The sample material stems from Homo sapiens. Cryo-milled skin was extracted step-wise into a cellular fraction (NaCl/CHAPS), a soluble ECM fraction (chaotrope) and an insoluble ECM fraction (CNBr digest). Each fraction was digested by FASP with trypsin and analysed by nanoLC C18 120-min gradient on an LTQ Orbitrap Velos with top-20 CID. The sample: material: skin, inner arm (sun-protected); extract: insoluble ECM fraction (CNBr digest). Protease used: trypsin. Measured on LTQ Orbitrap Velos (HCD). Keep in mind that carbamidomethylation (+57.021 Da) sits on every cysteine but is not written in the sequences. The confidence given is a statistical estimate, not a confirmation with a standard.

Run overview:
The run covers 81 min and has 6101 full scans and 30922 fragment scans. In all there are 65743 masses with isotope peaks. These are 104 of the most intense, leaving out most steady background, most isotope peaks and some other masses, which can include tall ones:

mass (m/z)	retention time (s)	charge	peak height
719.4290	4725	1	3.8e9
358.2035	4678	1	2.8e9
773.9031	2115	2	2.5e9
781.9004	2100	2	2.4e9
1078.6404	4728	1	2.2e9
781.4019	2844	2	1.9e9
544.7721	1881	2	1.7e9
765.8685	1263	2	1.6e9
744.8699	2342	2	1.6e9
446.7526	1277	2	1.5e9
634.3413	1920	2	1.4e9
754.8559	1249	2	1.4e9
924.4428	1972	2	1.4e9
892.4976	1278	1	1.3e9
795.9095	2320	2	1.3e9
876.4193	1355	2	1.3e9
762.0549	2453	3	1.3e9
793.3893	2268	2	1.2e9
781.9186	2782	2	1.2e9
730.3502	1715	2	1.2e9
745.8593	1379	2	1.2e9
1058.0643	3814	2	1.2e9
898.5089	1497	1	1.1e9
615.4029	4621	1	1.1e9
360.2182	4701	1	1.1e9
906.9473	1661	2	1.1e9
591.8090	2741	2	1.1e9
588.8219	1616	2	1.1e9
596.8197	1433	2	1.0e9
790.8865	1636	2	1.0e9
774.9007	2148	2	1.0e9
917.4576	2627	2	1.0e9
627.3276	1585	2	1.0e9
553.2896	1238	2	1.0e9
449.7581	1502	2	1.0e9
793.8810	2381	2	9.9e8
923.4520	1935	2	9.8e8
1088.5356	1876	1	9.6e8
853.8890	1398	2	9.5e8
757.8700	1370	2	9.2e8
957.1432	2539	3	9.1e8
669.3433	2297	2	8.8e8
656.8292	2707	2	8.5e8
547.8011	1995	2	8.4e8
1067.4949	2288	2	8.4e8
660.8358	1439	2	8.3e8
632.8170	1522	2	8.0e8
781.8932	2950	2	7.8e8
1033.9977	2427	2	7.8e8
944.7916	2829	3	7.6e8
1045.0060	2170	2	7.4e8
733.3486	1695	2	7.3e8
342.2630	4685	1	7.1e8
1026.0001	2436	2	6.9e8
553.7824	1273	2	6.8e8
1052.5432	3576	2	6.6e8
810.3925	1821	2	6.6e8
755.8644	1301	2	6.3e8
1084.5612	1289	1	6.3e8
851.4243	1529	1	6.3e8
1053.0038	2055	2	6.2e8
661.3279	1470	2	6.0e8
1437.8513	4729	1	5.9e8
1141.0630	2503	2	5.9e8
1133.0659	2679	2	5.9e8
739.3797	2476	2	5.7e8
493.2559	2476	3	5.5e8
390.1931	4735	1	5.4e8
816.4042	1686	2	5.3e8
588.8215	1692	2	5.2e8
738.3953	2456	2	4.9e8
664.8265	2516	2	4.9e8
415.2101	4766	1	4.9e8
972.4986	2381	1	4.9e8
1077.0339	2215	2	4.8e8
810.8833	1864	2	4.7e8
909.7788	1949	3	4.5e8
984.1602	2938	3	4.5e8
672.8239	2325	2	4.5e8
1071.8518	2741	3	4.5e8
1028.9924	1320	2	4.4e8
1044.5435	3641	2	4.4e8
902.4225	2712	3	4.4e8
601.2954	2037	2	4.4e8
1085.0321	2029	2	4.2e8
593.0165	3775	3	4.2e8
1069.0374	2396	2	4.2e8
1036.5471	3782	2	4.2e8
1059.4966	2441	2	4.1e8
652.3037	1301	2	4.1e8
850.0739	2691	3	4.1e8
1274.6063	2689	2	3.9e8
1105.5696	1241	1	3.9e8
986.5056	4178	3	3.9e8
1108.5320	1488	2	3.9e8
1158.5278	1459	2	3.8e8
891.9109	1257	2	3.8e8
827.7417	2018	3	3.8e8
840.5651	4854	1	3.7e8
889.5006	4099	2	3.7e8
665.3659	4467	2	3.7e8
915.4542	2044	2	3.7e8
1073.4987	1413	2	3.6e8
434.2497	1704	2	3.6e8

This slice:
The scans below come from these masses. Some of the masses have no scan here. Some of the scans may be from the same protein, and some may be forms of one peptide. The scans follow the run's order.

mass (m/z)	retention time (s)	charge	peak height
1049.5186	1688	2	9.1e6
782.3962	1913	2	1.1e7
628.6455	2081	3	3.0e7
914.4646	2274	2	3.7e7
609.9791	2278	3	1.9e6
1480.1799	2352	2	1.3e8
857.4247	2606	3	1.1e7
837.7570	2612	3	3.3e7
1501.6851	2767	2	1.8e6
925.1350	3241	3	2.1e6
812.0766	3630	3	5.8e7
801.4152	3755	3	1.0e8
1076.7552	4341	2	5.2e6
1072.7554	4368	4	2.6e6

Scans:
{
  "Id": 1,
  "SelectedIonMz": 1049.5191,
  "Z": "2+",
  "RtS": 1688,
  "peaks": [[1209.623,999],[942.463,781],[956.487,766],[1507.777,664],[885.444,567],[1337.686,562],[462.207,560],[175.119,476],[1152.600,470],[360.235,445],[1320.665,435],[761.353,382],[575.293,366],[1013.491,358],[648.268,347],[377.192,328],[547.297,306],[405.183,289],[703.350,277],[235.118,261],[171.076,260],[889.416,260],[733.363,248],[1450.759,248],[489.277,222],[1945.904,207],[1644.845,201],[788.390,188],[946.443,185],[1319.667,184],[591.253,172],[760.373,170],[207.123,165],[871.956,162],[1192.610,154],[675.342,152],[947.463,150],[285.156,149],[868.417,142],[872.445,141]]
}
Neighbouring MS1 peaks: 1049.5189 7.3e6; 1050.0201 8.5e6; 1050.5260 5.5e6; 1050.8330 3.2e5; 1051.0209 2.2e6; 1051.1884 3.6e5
ID: GEP(ox)GPHGIQGPIGPP(ox)GEEGKR
Estimated probability: 0.70
Annotation: 171.076 [internal P(ox)G]; 175.119 [y1]; 207.123 [internal PH-28]; 235.118 [internal PH]; 360.235 [y3]; 462.207 [internal P(ox)GPHG]; 489.277 [y4]; 575.293 [internal P(ox)GPHGI]; 591.253 [b6]; 648.268 [b7]; 675.342 [y6]; 703.350 [b15-18^2]; 733.363 [a8]; 761.353 [b8]; 788.390 [y7]; 868.417 [y8-17]; 885.444 [y8]; 889.416 [b9]; 942.463 [y9]; 946.443 [b10]; 956.487 [y19^2]; 1152.600 [y11]; 1209.623 [y12]; 1319.667 [y13-18]; 1320.665 [y13-17]; 1337.686 [y13]; 1450.759 [y14]; 1507.777 [y15]; 1644.845 [y16]

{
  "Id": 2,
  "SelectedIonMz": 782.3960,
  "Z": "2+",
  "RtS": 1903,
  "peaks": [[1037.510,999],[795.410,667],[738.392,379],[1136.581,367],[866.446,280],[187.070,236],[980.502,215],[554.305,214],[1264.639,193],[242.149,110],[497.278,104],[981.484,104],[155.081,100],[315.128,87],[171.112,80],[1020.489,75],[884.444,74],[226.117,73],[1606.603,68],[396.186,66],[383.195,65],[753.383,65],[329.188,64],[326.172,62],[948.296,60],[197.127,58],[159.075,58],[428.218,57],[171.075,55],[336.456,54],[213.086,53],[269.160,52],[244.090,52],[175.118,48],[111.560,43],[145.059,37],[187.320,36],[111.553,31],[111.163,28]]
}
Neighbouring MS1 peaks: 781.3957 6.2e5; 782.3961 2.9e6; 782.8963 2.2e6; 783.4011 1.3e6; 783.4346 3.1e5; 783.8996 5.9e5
ID: GEIGAVGNAGP(ox)AGPAGPR
Estimated probability: 0.75
Annotation: 155.081 [internal GP]; 159.075 [a2]; 171.075 [internal GP(ox)]; 171.112 [internal IG]; 175.118 [y1]; 187.070 [b2]; 226.117 [internal AGP]; 242.149 [internal IGA]; 329.188 [y3]; 428.218 [b5]; 497.278 [y5]; 554.305 [y6]; 738.392 [y8]; 795.410 [y9]; 866.446 [y10]; 980.502 [y11]; 1020.489 [y12-17]; 1037.510 [y12]; 1136.581 [y13]; 1264.639 [y15]

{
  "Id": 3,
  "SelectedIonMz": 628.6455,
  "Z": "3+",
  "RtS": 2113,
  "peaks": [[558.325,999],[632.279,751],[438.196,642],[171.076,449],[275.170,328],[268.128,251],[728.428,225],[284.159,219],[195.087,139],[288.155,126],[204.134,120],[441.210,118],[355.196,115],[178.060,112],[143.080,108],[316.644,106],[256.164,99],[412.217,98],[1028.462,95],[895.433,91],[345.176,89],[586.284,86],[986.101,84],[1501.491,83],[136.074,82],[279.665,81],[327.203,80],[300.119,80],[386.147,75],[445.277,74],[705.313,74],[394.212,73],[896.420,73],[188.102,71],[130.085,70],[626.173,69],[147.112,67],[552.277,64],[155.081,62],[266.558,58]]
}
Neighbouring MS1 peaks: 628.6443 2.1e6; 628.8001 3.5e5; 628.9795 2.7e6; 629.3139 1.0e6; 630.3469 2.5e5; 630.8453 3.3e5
ID: GHP(ox)GPP(ox)GPP(ox)GEQGLP(ox)GLAGK
Estimated probability: 0.35
Annotation: 130.085 [y1-17]; 143.080 [internal P(ox)G-28]; 147.112 [y1]; 155.081 [internal GP]; 171.076 [internal P(ox)G]; 195.087 [b2]; 204.134 [y2]; 268.128 [internal P(ox)GP]; 275.170 [y3]; 279.665 [y6^2]; 284.159 [internal GLP(ox)]; 300.119 [internal P(ox)GE]; 316.644 [b7^2]; 355.196 [internal P(ox)GLA]; 412.217 [internal QGLP(ox)]; 438.196 [internal P(ox)GPP(ox)G]; 445.277 [y5]; 558.325 [y6]; 632.279 [b7]; 728.428 [y8]

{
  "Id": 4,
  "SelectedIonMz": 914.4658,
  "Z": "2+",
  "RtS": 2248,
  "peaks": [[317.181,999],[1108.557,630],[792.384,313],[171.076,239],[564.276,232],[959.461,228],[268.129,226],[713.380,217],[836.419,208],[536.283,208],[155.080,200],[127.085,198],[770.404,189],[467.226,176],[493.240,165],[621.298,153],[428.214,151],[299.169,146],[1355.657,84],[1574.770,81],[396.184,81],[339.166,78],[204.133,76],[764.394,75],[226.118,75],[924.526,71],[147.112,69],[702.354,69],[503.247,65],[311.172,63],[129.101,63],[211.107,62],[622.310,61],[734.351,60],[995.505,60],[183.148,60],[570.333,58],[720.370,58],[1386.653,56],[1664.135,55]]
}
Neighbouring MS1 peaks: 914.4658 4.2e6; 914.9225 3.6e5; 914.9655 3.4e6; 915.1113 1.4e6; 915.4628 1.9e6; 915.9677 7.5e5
ID: VGPP(ox)GPAGAP(ox)GPAGPLGEP(ox)GK
Estimated probability: 0.70
Annotation: 127.085 [internal GP-28]; 129.101 [a2]; 147.112 [y1]; 155.080 [internal GP]; 171.076 [internal P(ox)G]; 204.133 [y2]; 211.107 [internal PP(ox)]; 226.118 [internal GPA]; 268.129 [internal GPP(ox)]; 299.169 [y3-18]; 317.181 [y3]; 339.166 [internal P(ox)GPA]; 396.184 [internal P(ox)GPAG]; 428.214 [y4-18]; 467.226 [internal P(ox)GPAGA]; 493.240 [internal PP(ox)GPAG]; 503.247 [y5]; 702.354 [b9-18]; 713.380 [y7]; 720.370 [b9]; 770.404 [y8]; 836.419 [y19^2]; 995.505 [y11]; 1108.557 [y12]; 1574.770 [y18]

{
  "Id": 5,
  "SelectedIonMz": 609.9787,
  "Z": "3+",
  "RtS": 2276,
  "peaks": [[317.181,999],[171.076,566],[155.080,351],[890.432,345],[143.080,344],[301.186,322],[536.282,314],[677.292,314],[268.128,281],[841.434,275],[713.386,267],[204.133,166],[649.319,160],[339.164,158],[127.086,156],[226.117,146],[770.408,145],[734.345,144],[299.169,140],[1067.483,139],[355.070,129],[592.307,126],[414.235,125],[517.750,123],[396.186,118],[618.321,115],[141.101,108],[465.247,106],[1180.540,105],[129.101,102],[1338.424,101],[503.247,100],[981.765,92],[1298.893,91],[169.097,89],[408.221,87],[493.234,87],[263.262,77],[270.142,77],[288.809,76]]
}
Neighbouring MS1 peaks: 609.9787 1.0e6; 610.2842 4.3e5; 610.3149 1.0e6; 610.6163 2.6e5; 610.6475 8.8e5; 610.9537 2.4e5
ID: VGPP(ox)GPAGAP(ox)GPAGPLGEP(ox)GK
Estimated probability: 0.40
Next best: VGPPGP(ox)AGAP(ox)GPAGPLGEP(ox)GK, 0.20; VGP(ox)PGPAGAP(ox)GPAGPLGEP(ox)GK, 0.10
Annotation (top candidate): 129.101 [a2]; 204.133 [y2]; 226.117 [internal GPA]; 268.128 [internal GPP(ox)]; 299.169 [y3-18]; 317.181 [y3]; 339.164 [internal P(ox)GPA]; 396.186 [internal P(ox)GPAG]; 503.247 [y5]; 592.307 [b7]; 649.319 [b8]; 713.386 [y7]; 770.408 [y8]; 841.434 [y9]; 890.432 [b11]

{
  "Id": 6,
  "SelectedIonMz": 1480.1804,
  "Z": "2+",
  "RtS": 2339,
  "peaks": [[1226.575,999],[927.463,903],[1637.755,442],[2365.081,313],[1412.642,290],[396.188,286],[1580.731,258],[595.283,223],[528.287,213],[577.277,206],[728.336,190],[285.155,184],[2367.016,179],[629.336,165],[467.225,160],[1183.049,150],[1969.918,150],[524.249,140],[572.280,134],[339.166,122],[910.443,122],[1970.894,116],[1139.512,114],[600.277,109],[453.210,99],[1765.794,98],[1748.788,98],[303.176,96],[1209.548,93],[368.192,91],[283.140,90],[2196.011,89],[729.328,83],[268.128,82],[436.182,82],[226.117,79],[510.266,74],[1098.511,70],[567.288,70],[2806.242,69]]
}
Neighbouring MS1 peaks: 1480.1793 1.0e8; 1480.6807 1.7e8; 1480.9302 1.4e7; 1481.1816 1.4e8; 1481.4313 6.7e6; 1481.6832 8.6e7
ID: GPP(ox)GAAGAP(ox)GPQGFQGPAGEP(ox)GEP(ox)GQTGPAGAR
Estimated probability: 0.35
Annotation: 226.117 [internal PQ]; 268.128 [b3]; 283.140 [internal GPQ]; 303.176 [y3]; 339.166 [internal PP(ox)GA]; 368.192 [a5]; 396.188 [b5]; 453.210 [internal P(ox)GPQG]; 467.225 [b6]; 524.249 [b7]; 528.287 [y6]; 567.288 [a8]; 577.277 [b8-18]; 595.283 [b8]; 600.277 [internal P(ox)GPQGF]; 629.336 [y7]; 910.443 [y10-17]; 927.463 [y10]; 1183.049 [y25^2]; 1209.548 [y13-17]; 1226.575 [y13]; 1412.642 [y15]; 1580.731 [y17]; 1637.755 [y18]; 1748.788 [y19-17]; 1765.794 [y19]; 1969.918 [y21]; 2365.081 [y25]

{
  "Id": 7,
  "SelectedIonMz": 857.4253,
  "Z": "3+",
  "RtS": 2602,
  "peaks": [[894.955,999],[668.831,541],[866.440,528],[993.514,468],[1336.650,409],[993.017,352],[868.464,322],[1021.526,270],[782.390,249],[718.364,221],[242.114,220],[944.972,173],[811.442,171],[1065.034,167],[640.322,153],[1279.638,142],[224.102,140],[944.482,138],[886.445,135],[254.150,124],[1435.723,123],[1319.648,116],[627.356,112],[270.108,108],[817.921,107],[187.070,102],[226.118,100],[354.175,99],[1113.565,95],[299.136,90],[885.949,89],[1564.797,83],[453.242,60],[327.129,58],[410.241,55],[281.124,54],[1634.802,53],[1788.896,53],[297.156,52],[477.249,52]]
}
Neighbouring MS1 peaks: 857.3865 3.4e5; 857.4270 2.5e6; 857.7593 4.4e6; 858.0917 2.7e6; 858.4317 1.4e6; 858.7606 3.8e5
ID: no peptide assigned

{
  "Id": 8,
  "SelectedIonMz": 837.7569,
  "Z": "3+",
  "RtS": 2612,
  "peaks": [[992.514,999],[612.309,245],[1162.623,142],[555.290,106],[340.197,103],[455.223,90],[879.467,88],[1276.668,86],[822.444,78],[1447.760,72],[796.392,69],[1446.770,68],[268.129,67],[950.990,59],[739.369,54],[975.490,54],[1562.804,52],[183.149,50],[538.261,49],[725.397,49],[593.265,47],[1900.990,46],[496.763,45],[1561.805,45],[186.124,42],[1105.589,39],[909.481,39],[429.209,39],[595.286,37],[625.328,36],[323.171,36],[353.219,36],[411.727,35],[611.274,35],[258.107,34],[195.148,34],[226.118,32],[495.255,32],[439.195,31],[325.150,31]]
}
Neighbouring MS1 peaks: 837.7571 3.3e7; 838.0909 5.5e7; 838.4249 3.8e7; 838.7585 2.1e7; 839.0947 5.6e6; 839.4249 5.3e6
ID: unknown

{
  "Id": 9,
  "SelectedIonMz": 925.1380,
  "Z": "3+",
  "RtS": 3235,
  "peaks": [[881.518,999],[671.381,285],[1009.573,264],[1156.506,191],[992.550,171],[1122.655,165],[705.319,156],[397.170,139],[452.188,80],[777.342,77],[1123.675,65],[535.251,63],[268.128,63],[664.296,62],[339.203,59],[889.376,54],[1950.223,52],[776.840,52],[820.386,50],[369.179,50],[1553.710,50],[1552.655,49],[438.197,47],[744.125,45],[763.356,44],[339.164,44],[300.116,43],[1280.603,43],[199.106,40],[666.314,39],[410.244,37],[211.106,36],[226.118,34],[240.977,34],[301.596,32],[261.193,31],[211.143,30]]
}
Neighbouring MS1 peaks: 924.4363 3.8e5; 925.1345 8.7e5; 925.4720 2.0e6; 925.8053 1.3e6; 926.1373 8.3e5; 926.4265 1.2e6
ID: GEAGHP(ox)GP(ox)PGP(ox)PGPP(ox)GEVIQPLPIQASR
Estimated probability: 0.10
Next best: GEAGHP(ox)GPP(ox)GP(ox)PGP(ox)PGEVIQPLPIQASR, 0.10; GEAGHP(ox)GP(ox)PGPP(ox)GP(ox)PGEVIQPLPIQASR, 0.10
Annotation (top candidate): 211.106 [internal P(ox)P]; 211.143 [internal PL]; 226.118 [internal QP]; 268.128 [internal GP(ox)P]; 300.116 [internal P(ox)GE]; 339.203 [internal IQP]; 397.170 [internal PP(ox)GE]; 438.197 [internal P(ox)GP(ox)PG]; 452.188 [b5]; 535.251 [internal P(ox)PGP(ox)PG]; 671.381 [y6]; 776.840 [b17^2]; 777.342 [b17^2 iso1]; 881.518 [y8]; 889.376 [b10]; 992.550 [y9-17]; 1009.573 [y9]; 1122.655 [y10]; 1156.506 [b13]; 1552.655 [b17]

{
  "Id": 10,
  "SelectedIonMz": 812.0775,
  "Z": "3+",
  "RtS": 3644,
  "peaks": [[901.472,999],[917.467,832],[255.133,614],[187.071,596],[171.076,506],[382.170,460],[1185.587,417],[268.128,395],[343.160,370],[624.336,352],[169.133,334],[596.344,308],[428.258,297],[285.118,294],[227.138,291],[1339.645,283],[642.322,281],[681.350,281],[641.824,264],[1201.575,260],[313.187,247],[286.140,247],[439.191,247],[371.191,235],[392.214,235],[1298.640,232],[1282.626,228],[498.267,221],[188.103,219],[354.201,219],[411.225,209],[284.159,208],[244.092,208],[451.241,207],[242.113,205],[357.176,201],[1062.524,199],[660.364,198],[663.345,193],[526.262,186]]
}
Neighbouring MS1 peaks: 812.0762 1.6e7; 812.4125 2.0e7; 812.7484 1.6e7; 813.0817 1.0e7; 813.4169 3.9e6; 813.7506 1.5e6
ID: GEVGLP(ox)GLSGP(ox)VGPP(ox)GNP(ox)GANGLTGAK
Estimated probability: 0.35
Annotation: 187.071 [b2]; 242.113 [internal P(ox)GA]; 268.128 [b3-18]; 284.159 [internal GLP(ox)]; 285.118 [internal P(ox)GN]; 286.140 [b3]; 343.160 [b4]; 357.176 [internal SGP(ox)V]; 371.191 [internal P(ox)GLS]; 382.170 [internal PP(ox)GN]; 451.241 [y10^2]; 526.262 [internal P(ox)GANGL]; 641.824 [y14^2]; 642.322 [y14^2 iso1]; 660.364 [y7]; 901.472 [y10]; 1185.587 [y13]; 1282.626 [y14]; 1339.645 [y15]

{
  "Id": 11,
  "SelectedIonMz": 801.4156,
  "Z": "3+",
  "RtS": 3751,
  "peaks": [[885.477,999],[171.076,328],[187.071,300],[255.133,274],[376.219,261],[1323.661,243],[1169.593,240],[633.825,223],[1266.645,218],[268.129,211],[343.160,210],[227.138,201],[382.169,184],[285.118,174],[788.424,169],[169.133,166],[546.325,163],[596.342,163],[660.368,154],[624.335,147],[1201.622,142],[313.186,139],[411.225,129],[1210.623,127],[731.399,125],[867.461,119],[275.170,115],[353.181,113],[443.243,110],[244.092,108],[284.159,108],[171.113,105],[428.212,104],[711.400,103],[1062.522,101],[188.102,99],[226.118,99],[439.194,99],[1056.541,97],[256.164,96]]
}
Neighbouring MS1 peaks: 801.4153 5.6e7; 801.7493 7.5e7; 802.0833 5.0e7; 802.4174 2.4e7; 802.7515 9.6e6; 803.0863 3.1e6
ID: GEVGLP(ox)GLSGPVGPP(ox)GNPGANGLTGAK
Estimated probability: 0.60
Next best: GEVGLPGLSGP(ox)VGPP(ox)GNPGANGLTGAK, 0.05
Annotation (top candidate): 171.076 [internal P(ox)G]; 171.113 [internal GL]; 187.071 [b2]; 226.118 [internal PGA]; 227.138 [internal LP(ox)]; 268.129 [b3-18]; 275.170 [y3]; 284.159 [internal GLP(ox)]; 285.118 [internal P(ox)GN]; 343.160 [b4]; 376.219 [y4]; 382.169 [internal PP(ox)GN]; 428.212 [internal P(ox)GLSG]; 439.194 [internal P(ox)GNPG]; 443.243 [y10^2]; 546.325 [y6]; 633.825 [y14^2]; 660.368 [y7]; 731.399 [y8]; 788.424 [y9]; 867.461 [y10-18]; 885.477 [y10]; 1056.541 [y12]; 1169.593 [y13]; 1201.622 [parent^2]; 1266.645 [y14]; 1323.661 [y15]

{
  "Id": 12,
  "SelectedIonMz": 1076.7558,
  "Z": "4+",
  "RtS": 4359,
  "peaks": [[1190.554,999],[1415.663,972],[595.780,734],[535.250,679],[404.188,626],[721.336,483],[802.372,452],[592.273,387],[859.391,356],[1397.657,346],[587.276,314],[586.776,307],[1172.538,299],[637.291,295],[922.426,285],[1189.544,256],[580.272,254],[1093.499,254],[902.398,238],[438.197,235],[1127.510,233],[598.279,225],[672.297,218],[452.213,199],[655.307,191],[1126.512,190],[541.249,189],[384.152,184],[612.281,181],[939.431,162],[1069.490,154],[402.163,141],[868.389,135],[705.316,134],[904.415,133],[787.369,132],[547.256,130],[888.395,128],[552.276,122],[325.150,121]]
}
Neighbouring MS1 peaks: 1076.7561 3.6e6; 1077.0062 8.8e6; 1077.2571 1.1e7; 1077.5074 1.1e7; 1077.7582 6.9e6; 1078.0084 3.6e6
ID: QQTLSMLQDGAAPTP(ox)GEEPPLMQEITAMQDRCLNMQEK as its M+1 isotope
Estimated probability: 0.35
Next best: QQTLSMLQDGAAPTPGEEPPLMQEITAM(ox)QDRCLNMQEK as its M+1 isotope, 0.10; QQTLSMLQDGAAPTPGEEPPLM(ox)QEITAMQDRCLNMQEK as its M+1 isotope, 0.05
Annotation (top candidate): 325.150 [y5^2]; 535.250 [y4]; 672.297 [b6-17]; 904.415 [y7-18]; 922.426 [y7]

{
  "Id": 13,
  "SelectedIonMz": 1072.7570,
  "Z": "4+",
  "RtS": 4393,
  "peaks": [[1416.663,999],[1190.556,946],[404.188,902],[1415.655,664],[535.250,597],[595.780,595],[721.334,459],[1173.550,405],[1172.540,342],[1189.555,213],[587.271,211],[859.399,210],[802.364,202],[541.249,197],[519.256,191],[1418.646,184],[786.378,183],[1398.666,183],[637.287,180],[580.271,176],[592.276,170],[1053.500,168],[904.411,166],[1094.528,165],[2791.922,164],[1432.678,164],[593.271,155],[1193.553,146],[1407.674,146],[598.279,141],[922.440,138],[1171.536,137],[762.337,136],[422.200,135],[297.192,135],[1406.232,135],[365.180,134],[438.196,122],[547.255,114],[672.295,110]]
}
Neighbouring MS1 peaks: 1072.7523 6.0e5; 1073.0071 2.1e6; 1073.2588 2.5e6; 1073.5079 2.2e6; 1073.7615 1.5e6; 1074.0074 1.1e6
ID: QQTLSMLQDGAAPTPGEEPPLMQEITAMQDRCLNMQEK as its M+1 isotope
Estimated probability: 0.60
Annotation: 535.250 [y4]; 672.295 [b6-17]; 762.337 [y12^2]; 904.411 [y7-18]; 1173.550 [b11]; 1193.553 [y9]

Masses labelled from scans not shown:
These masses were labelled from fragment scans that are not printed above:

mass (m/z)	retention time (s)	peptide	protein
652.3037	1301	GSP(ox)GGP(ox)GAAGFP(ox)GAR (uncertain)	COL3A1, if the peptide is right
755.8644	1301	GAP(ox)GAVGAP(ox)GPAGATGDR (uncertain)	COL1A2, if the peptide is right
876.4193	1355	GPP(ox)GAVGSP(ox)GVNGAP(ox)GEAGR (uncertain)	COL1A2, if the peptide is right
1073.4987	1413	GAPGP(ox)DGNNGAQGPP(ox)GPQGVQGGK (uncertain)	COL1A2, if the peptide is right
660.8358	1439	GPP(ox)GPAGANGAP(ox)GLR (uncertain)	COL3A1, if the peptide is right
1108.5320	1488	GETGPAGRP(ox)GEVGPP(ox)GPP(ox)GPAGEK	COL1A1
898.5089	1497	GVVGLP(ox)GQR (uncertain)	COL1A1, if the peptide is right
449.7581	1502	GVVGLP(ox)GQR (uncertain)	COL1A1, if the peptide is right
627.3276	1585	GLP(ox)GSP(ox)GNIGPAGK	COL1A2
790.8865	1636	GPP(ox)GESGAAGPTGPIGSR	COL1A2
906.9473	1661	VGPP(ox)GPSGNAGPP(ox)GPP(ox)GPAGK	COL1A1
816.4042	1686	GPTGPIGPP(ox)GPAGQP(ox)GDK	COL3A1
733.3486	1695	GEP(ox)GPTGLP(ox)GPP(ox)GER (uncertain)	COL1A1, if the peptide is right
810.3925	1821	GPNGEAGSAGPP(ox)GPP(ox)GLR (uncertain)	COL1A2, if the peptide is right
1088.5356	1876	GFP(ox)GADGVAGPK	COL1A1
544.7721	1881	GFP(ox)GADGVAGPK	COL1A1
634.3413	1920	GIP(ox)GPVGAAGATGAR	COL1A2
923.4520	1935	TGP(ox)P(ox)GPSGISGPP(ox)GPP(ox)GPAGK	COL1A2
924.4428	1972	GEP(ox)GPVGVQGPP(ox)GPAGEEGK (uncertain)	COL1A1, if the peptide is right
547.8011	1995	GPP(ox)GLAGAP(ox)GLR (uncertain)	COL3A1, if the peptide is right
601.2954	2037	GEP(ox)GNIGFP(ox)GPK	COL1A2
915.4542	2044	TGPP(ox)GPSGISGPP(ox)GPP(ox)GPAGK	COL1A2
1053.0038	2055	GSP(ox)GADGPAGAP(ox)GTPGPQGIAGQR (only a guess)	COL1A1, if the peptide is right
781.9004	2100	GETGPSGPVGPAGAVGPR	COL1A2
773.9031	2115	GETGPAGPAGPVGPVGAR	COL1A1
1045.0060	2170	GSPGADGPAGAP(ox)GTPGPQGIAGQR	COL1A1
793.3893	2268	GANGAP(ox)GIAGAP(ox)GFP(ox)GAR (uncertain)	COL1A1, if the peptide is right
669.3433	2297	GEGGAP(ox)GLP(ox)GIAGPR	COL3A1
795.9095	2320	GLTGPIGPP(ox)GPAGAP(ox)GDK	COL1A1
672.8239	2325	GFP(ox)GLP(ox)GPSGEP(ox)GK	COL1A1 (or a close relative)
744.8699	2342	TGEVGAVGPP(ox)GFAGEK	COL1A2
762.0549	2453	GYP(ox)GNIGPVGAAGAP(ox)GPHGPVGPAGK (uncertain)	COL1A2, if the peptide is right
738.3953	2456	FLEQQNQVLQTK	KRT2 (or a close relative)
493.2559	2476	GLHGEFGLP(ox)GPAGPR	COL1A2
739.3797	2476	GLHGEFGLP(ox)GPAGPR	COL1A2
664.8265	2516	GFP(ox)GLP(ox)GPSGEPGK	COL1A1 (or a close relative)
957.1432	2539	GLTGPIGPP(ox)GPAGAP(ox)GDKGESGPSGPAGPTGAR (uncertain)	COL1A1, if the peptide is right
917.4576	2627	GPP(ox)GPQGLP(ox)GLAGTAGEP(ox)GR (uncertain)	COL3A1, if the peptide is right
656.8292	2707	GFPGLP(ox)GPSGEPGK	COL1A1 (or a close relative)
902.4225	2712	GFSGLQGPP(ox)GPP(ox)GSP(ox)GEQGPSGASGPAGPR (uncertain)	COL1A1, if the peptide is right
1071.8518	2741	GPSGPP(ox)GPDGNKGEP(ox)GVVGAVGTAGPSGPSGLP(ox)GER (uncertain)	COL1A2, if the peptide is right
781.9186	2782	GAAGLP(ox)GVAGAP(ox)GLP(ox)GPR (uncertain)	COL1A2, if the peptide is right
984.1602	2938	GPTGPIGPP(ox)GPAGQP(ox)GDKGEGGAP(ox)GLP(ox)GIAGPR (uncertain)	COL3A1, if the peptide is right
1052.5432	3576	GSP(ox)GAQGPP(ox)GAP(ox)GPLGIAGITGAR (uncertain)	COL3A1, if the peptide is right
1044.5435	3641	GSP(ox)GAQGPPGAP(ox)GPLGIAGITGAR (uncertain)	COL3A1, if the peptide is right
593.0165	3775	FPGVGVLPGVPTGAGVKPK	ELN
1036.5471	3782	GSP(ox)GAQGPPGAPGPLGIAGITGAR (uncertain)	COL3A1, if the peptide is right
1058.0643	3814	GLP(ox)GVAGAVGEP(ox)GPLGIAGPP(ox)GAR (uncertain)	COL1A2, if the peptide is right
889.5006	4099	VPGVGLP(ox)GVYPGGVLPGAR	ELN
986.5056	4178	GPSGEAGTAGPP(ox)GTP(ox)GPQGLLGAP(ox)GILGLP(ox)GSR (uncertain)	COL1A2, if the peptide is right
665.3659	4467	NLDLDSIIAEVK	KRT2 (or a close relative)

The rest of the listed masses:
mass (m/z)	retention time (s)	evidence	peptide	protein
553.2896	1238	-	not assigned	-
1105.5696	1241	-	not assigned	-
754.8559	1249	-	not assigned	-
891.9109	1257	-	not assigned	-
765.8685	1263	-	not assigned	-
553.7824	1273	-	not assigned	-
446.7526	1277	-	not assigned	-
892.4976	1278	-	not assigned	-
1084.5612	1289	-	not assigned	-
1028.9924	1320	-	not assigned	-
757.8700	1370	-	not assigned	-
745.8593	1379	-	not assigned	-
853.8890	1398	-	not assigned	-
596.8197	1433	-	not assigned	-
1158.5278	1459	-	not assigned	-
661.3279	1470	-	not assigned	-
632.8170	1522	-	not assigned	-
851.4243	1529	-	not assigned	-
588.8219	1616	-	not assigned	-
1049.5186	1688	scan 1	GEP(ox)GPHGIQGPIGPP(ox)GEEGKR (uncertain)	COL5A2, if the peptide is right
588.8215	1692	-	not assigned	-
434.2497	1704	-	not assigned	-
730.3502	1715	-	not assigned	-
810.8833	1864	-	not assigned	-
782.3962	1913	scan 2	GEIGAVGNAGP(ox)AGPAGPR (uncertain)	COL1A2, if the peptide is right
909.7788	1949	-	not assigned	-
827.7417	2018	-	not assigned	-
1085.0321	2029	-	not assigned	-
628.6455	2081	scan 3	GHP(ox)GPP(ox)GPP(ox)GEQGLP(ox)GLAGK (only a guess)	COL5A1, if the peptide is right
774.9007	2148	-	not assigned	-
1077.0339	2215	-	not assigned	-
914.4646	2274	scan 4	VGPP(ox)GPAGAP(ox)GPAGPLGEP(ox)GK (uncertain)	COL5A2, if the peptide is right
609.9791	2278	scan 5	VGPP(ox)GPAGAP(ox)GPAGPLGEP(ox)GK (only a guess)	COL5A2, if the peptide is right
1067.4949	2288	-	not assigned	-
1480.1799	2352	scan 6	GPP(ox)GAAGAP(ox)GPQGFQGPAGEP(ox)GEP(ox)GQTGPAGAR (only a guess)	COL1A2, if the peptide is right
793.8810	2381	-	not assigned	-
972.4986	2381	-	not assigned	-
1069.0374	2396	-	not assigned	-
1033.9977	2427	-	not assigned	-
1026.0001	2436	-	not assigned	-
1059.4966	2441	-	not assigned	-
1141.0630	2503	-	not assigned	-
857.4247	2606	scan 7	not assigned	-
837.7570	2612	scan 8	not assigned	-
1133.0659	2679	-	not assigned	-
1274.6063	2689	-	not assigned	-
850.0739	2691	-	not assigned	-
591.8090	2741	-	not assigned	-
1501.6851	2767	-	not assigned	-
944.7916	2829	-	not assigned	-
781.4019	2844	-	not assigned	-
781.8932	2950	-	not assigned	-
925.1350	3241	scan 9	GEAGHP(ox)GP(ox)PGP(ox)PGPP(ox)GEVIQPLPIQASR (only a guess)	COL5A1, if the peptide is right
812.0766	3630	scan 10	GEVGLP(ox)GLSGP(ox)VGPP(ox)GNP(ox)GANGLTGAK (only a guess)	COL1A2, if the peptide is right
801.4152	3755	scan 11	GEVGLP(ox)GLSGPVGPP(ox)GNPGANGLTGAK (uncertain)	COL1A2, if the peptide is right
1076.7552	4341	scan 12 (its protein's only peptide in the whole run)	QQTLSMLQDGAAPTP(ox)GEEPPLMQEITAMQDRCLNMQEK as its M+1 isotope (only a guess)	SYNE1, if the peptide is right (rests on one peptide)
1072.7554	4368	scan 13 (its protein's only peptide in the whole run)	QQTLSMLQDGAAPTPGEEPPLMQEITAMQDRCLNMQEK as its M+1 isotope (uncertain)	SYNE1, if the peptide is right (rests on one peptide)
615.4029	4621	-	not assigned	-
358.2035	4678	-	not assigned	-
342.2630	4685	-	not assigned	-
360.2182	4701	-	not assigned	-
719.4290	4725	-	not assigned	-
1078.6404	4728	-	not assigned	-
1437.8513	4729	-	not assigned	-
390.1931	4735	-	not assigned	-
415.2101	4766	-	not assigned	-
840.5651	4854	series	likely an ethoxylated polymer, in a series 44.026 Da apart in neutral mass	-